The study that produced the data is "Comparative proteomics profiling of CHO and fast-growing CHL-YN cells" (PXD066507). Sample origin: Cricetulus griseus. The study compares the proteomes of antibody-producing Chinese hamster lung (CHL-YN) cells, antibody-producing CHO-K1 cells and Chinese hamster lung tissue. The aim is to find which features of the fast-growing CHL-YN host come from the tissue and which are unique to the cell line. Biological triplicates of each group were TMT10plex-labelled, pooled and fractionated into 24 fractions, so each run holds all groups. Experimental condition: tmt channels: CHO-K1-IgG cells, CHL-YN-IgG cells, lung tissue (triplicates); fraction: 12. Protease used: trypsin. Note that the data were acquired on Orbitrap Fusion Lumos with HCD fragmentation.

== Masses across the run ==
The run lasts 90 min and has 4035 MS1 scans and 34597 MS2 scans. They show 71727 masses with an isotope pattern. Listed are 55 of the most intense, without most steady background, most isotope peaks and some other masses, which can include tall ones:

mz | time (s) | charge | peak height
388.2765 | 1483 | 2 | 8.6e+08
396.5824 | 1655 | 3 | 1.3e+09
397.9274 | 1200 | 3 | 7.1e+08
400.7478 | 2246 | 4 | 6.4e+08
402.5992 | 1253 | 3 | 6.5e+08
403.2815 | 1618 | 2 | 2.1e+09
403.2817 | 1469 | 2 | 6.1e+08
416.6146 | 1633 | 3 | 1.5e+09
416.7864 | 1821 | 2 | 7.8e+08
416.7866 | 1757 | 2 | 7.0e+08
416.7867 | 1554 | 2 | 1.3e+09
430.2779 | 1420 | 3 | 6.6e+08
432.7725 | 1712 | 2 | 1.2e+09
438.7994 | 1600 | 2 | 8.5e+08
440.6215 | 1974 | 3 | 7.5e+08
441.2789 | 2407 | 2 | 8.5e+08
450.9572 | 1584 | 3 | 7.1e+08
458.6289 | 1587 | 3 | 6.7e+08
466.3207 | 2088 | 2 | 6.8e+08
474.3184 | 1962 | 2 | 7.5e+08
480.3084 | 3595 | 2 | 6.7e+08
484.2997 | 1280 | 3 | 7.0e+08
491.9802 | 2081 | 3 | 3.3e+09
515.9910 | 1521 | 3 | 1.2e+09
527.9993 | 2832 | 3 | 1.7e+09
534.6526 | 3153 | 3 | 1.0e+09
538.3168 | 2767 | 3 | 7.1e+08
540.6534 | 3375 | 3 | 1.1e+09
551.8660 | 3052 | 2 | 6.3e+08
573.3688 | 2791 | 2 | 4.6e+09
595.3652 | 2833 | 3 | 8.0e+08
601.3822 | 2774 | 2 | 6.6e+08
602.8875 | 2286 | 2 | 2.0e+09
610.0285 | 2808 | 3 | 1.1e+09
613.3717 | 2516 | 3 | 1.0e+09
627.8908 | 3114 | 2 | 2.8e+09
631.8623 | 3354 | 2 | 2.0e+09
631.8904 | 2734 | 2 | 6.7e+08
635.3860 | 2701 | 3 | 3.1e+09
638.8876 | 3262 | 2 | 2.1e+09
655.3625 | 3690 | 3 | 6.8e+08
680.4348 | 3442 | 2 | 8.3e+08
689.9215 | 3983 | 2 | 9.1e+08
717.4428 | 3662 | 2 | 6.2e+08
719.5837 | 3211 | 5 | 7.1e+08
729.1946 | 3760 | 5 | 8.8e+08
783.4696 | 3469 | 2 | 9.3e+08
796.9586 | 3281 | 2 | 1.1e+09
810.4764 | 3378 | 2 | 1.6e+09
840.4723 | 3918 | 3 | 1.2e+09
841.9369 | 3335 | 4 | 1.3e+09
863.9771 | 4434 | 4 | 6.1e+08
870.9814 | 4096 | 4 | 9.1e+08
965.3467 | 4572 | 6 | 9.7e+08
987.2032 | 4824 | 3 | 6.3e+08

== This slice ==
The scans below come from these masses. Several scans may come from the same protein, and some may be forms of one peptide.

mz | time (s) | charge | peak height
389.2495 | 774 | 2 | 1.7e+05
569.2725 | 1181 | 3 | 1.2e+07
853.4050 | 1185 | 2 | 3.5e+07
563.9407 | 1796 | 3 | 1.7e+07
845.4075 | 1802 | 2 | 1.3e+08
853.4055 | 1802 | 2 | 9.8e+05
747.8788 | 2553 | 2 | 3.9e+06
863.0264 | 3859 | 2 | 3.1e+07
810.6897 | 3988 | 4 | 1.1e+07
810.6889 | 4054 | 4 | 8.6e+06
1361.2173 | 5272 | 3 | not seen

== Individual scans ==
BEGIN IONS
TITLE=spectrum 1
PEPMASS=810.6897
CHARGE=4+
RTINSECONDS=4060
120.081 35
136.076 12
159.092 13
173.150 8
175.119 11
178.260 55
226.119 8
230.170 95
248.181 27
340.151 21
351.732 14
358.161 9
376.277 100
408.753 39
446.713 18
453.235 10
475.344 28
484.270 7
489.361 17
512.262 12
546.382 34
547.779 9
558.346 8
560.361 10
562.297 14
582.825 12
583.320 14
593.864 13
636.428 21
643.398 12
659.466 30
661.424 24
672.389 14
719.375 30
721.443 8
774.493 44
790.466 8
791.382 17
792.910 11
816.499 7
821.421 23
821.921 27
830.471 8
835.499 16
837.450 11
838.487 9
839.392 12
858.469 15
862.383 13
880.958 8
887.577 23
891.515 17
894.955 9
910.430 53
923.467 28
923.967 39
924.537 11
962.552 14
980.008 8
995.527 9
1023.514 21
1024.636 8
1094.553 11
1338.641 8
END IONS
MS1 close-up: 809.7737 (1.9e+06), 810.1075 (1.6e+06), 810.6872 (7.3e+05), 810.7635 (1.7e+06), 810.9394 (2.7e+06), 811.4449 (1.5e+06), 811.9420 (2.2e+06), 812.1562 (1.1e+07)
Peptide: (+229.16)-K(+229.16)N(+0.98)NFSDTGNFGFGIQEHIDLGIK(+229.16)
Reliability: 0.85
Alternative assignments: (+229.16)-K(+229.16)NN(+0.98)FSDTGNFGFGIQEHIDLGIK(+229.16) (0.15)
Source protein: Elongin-A (Rpl11, A0A8C2MP66)
Fragment matches (best match):
376.28,y1
230.17,whole tag
774.49,y5
408.75,b3++
923.97,b13++ M+1
120.08,F immonium
546.38,y3
719.38,b9++
659.47,y4
923.47,b13++
821.92,b11++ M+1
887.58,y6
821.42,b11++
489.36,y2
583.32,b6++
351.73,b2++
792.91,b10++
894.96,b12++
1024.64,y7
980.01,b14++
816.50,b3

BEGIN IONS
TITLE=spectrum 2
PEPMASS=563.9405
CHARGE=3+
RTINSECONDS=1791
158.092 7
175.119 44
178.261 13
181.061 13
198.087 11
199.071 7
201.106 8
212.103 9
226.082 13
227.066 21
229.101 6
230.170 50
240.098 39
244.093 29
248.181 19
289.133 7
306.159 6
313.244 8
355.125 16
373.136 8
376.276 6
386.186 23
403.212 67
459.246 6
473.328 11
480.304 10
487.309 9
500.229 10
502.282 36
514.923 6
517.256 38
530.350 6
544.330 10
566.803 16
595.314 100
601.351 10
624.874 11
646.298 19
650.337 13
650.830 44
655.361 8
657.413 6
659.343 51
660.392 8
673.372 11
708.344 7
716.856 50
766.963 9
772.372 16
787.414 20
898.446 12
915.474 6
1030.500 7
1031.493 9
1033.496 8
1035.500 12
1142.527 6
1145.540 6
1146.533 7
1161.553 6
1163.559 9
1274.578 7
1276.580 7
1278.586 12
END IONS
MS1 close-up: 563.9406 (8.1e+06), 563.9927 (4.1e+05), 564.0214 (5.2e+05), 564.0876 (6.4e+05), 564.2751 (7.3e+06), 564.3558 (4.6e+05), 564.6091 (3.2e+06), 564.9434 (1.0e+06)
Peptide: (+42.01)-SQDQGEK(+229.16)ENPMR
Reliability: 0.99
Source protein: Elongin-A (Rpl11, A0A8C2MP66)
Fragment matches:
595.31,y8++
403.21,y3
659.34,y9++
716.86,y10++
230.17,whole tag
650.83,y9-NH3++
175.12,y1
240.10,b2-H2O
517.26,y4
502.28,y6++
244.09,QD internal
386.19,y3-NH3
646.30,y5
566.80,y7++
772.37,y11-NH3++
355.13,b3-H2O
650.34,y9-H2O++
673.37,GEK(+229.16)E internal
500.23,y4-NH3
601.35,K(+229.16)EN internal
544.33,GEK(+229.16) internal
487.31,EK(+229.16) internal
212.10,NP internal
373.14,b3
201.11,PM-CO internal
158.09,y1-NH3
708.34,y10-NH3++
289.13,y2-NH3
306.16,y2
229.10,PM internal

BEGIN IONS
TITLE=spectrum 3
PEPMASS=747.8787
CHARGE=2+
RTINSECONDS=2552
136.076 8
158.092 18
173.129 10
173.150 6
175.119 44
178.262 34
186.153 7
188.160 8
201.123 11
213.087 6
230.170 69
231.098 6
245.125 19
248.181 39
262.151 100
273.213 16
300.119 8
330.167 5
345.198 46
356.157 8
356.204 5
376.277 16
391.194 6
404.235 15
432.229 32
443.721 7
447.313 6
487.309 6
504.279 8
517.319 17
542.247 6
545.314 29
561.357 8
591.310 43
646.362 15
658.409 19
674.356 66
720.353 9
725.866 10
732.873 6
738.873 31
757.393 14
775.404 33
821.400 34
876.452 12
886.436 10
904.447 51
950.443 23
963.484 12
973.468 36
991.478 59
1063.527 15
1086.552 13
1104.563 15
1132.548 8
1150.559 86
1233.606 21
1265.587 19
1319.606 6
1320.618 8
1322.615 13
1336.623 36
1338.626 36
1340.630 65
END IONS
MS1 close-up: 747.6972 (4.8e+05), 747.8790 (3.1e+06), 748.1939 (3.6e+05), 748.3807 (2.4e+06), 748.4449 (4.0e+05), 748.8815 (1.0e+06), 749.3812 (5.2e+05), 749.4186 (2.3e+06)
Peptide: (+229.16)-DSLETESLESR
Reliability: 0.99
Source protein: Ribonuclease P protein subunit p38 (Rpp38, G3GVS1)
Fragment matches:
262.15,y2
1150.56,y10
230.17,whole tag
674.36,b4
991.48,b7
904.45,b6
345.20,b1
175.12,y1
591.31,y5
973.47,b7-H2O
821.40,y7
775.40,b5
432.23,b2
738.87,p-H2O++
545.31,b3
950.44,y8
1233.61,b9
245.13,y2-NH3
158.09,y1-NH3
517.32,a3
404.24,a2
646.36,a4
1063.53,y9
1104.56,b8
757.39,b5-H2O
1086.55,b8-H2O
876.45,a6
963.48,a7
201.12,SL internal
886.44,b6-H2O
173.13,SL-CO internal
720.35,y6
504.28,y4
1132.55,y10-H2O
391.19,y3
231.10,ET internal
213.09,ET-H2O internal
330.17,SLE internal

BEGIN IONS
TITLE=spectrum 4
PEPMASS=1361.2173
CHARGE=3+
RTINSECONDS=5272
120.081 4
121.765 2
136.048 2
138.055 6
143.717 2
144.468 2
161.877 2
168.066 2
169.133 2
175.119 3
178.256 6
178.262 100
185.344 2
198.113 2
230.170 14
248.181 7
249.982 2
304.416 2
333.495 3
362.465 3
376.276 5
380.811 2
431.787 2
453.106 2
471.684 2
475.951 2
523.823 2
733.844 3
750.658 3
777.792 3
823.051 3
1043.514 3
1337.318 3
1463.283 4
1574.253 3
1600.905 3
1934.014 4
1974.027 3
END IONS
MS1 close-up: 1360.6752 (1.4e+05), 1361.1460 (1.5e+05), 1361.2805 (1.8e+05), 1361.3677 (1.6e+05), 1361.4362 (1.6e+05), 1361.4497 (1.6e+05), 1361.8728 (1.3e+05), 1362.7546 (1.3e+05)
Peptide: not identified

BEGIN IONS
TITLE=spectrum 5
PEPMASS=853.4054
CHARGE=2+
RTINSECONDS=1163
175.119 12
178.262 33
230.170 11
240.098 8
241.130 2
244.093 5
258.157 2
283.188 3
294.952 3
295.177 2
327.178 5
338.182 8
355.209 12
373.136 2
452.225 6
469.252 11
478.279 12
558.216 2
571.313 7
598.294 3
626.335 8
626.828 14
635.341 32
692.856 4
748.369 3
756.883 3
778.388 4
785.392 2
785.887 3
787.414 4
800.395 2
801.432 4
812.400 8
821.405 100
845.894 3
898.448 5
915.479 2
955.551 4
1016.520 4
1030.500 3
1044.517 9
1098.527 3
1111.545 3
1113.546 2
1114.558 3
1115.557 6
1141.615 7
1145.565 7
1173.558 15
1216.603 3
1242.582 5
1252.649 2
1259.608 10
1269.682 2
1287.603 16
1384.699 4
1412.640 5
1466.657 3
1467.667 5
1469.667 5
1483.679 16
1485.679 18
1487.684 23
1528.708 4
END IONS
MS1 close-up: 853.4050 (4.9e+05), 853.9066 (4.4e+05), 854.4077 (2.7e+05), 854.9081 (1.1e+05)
Peptide: (+42.01)-SQDQGEK(+229.16)ENPM(+15.99)R
Reliability: 0.90
Source protein: Elongin-A (Rpl11, A0A8C2MP66)
Fragment matches:
821.41,p-CH4SO++
1287.60,b9
1173.56,b8
175.12,y1
355.21,y3-CH4SO
230.17,whole tag
469.25,y4-CH4SO
1259.61,a9
1044.52,b7
240.10,b2-H2O
1141.62,y8-CH4SO
1145.57,a8
955.55,y6-CH4SO
1384.70,y10-CH4SO
1016.52,a7
598.29,y5-CH4SO
373.14,b3
558.22,b5
1269.68,y9-CH4SO
258.16,y2-CH4SO

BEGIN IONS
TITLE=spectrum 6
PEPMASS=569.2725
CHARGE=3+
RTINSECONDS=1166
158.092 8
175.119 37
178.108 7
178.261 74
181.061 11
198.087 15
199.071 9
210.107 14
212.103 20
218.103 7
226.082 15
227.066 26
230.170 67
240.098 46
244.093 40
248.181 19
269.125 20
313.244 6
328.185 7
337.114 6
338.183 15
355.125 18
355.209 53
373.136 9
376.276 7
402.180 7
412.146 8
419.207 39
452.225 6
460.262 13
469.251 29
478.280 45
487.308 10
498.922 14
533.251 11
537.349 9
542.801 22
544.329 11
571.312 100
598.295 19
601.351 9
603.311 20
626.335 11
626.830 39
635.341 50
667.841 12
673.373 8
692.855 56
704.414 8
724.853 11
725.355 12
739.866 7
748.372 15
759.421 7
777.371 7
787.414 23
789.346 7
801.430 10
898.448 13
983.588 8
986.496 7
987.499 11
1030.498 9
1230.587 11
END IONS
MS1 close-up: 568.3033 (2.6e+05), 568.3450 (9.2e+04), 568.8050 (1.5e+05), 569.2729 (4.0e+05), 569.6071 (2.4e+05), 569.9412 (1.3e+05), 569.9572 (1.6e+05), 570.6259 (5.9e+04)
Relative to scan 2, the neutral mass is about 16.00 Da heavier. Recurring here: that scan's b3 and y1. Moved by the same mass, divided by the ion's charge: that scan's y3 to 419.21, y4 to 533.25, y8++ to 603.31, y10++ to 724.85.
Peptide: (+42.01)-SQDQGEK(+229.16)ENPM(+15.99)R
Reliability: 0.99
Source protein: Elongin-A (Rpl11, A0A8C2MP66)
Fragment matches:
571.31,y8-CH4SO++
230.17,whole tag
692.86,y10-CH4SO++
355.21,y3-CH4SO
240.10,b2-H2O
419.21,y3
175.12,y1
469.25,y4-CH4SO
603.31,y8++
598.30,y5-CH4SO
355.13,b3-H2O
210.11,y3++
725.36,y10++ M+1
533.25,y4
724.85,y10++
373.14,b3
158.09,y1-NH3
402.18,y3-NH3
178.11,y3-CH4SO++

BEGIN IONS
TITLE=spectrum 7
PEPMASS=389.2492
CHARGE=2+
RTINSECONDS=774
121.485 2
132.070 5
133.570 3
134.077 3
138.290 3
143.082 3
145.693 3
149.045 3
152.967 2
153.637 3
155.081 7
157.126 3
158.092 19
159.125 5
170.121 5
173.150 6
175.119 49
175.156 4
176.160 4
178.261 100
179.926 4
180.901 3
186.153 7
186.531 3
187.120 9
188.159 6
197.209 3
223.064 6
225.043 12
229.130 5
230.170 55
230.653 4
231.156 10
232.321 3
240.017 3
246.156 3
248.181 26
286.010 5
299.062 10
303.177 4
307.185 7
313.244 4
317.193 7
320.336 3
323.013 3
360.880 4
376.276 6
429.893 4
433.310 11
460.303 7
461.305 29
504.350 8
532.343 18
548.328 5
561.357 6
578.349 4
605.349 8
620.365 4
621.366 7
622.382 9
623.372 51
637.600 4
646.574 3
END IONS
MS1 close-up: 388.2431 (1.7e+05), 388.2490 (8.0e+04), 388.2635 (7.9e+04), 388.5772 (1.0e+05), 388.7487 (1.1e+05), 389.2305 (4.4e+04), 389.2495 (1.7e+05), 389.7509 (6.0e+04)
Peptide: no peptide assigned

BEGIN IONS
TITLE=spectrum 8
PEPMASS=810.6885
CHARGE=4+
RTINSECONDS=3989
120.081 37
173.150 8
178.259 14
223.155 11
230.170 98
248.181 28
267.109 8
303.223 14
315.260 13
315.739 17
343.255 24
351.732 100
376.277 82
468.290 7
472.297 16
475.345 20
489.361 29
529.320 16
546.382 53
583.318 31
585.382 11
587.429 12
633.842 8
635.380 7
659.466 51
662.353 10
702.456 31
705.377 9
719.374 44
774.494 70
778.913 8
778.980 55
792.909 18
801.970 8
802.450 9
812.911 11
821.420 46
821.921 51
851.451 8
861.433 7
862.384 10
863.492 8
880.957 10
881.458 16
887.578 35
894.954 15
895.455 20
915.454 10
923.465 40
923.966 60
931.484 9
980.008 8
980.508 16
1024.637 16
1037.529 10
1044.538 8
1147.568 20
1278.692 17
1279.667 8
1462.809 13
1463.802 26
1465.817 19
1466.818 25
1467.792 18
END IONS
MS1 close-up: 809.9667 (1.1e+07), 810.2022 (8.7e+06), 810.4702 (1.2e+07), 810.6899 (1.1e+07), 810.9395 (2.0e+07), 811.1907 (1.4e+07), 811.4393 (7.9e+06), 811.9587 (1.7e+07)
Same precursor as scan 1. Recurring here: scan 1's b14++, y1, y2, y3, y4, y5, y6 and y7.
Peptide: (+229.16)-K(+229.16)N(+0.98)NFSDTGNFGFGIQEHIDLGIK(+229.16)
Reliability: 0.99
Source protein: Elongin-A (Rpl11, A0A8C2MP66)
Fragment matches:
351.73,b2++
230.17,whole tag
376.28,y1
774.49,y5
923.97,b13++ M+1
546.38,y3
659.47,y4
821.92,b11++ M+1
821.42,b11++
719.37,b9++
923.47,b13++
120.08,F immonium
887.58,y6
583.32,b6++
702.46,b2
489.36,y2
895.46,b12++ M+1
792.91,b10++
1024.64,y7
980.51,b14++ M+1
894.95,b12++
587.43,b1
812.91,b11-NH3++
662.35,b8++
980.01,b14++
633.84,b7++
267.11,EH internal

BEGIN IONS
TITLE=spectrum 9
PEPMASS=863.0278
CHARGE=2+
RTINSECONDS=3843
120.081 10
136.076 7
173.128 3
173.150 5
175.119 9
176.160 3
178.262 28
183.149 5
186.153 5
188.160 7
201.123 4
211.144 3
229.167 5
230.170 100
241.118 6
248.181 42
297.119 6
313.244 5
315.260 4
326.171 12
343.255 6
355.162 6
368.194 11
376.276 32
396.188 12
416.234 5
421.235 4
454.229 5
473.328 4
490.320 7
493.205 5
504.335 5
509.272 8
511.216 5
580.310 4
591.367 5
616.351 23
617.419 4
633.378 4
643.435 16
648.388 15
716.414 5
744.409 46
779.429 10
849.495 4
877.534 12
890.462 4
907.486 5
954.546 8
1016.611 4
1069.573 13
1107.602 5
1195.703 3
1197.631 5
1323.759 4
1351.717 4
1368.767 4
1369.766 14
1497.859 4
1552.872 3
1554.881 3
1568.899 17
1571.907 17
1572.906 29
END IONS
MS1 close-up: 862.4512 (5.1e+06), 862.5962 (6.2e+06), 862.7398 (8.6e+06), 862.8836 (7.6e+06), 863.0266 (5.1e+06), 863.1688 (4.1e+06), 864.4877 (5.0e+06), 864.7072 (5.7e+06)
Peptide: no reliable match

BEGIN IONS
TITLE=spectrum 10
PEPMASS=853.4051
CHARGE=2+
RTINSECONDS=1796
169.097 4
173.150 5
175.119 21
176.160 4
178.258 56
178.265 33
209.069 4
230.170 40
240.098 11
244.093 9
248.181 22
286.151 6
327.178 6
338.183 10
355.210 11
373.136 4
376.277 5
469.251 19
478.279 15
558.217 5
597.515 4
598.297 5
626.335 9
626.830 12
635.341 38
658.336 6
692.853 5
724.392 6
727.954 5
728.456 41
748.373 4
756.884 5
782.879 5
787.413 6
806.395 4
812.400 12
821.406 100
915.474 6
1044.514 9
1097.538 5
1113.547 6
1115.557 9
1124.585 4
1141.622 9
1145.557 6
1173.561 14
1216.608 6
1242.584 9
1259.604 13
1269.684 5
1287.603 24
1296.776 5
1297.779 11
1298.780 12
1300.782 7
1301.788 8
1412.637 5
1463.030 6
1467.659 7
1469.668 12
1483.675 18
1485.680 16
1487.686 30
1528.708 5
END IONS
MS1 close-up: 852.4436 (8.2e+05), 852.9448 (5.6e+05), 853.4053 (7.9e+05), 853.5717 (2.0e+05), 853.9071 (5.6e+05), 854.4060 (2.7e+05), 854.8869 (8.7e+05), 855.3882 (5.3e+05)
The same precursor as scan 5, but 11 min later. Recurring here: that scan's b3, b5, b7, b8, b9 and y1.
Peptide: (+42.01)-SQDQGEK(+229.16)ENPM(+15.99)R
Reliability: 0.90
Source protein: Elongin-A (Rpl11, A0A8C2MP66)
Fragment matches:
821.41,p-CH4SO++
230.17,whole tag
1287.60,b9
175.12,y1
469.25,y4-CH4SO
1173.56,b8
1259.60,a9
240.10,b2-H2O
355.21,y3-CH4SO
1044.51,b7
1141.62,y8-CH4SO
658.34,y9-H2O++
1269.68,y9-CH4SO
558.22,b5
598.30,y5-CH4SO
373.14,b3

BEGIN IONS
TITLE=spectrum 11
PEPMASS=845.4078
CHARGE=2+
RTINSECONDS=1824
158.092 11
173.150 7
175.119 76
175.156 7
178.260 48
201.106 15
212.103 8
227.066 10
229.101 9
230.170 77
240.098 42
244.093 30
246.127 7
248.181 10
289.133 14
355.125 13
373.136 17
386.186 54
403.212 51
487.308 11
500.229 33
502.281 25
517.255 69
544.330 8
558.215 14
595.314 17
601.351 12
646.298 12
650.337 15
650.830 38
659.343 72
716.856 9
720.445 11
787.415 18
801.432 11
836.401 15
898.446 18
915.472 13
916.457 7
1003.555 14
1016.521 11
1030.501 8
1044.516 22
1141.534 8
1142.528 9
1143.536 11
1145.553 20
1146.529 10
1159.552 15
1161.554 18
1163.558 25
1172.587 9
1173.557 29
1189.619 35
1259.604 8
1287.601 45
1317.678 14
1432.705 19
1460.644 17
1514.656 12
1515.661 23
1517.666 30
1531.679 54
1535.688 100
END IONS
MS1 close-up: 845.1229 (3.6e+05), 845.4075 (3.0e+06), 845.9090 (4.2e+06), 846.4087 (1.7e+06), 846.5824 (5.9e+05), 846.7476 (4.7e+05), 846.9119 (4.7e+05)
Same neutral mass as scan 2, in a different charge state. The peaks in common include that scan's y1, y3, y4, y5, y6++, y8++, y9++ and y10++.
Peptide: (+42.01)-SQDQGEK(+229.16)ENPMR
Reliability: 0.99
Source protein: Elongin-A (Rpl11, A0A8C2MP66)
Fragment matches:
230.17,whole tag
175.12,y1
659.34,y9++
517.26,y4
386.19,y3-NH3
403.21,y3
1287.60,b9
240.10,b2-H2O
650.83,y9-NH3++
1189.62,y8
500.23,y4-NH3
244.09,QD internal
1173.56,b8
502.28,y6++
1044.52,b7
1432.71,y10
373.14,b3
595.31,y8++
201.11,PM-CO internal
836.40,p-H2O++
650.34,y9-H2O++
289.13,y2-NH3
1317.68,y9
1003.56,y6
558.22,b5
355.13,b3-H2O
601.35,K(+229.16)EN internal
646.30,y5
1016.52,a7
158.09,y1-NH3
487.31,EK(+229.16) internal
716.86,y10++
229.10,PM internal
1172.59,y8-NH3
544.33,GEK(+229.16) internal
1259.60,a9
212.10,NP internal

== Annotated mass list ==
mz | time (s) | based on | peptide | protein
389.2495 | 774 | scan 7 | unknown | -
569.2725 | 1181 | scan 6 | (+42.01)-SQDQGEK(+229.16)ENPM(+15.99)R | Rpl11
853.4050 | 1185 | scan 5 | (+42.01)-SQDQGEK(+229.16)ENPM(+15.99)R | Rpl11
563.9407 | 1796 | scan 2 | (+42.01)-SQDQGEK(+229.16)ENPMR | Rpl11
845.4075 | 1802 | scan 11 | (+42.01)-SQDQGEK(+229.16)ENPMR | Rpl11
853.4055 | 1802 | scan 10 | (+42.01)-SQDQGEK(+229.16)ENPM(+15.99)R | Rpl11
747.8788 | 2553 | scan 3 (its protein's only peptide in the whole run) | (+229.16)-DSLETESLESR | Rpp38 (rests on one peptide)
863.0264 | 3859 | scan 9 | unknown | -
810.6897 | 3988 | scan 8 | (+229.16)-K(+229.16)N(+0.98)NFSDTGNFGFGIQEHIDLGIK(+229.16) | Rpl11
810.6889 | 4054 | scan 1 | (+229.16)-K(+229.16)N(+0.98)NFSDTGNFGFGIQEHIDLGIK(+229.16) (site uncertain) | Rpl11
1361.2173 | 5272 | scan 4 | unknown | -

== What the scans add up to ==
- Scans 1, 2, 5, 6, 8, 10 and 11: 2 peptides of Elongin-A (Rpl11, A0A8C2MP66). These scans cover residues 2-13 and 96-118 of its 882 residues.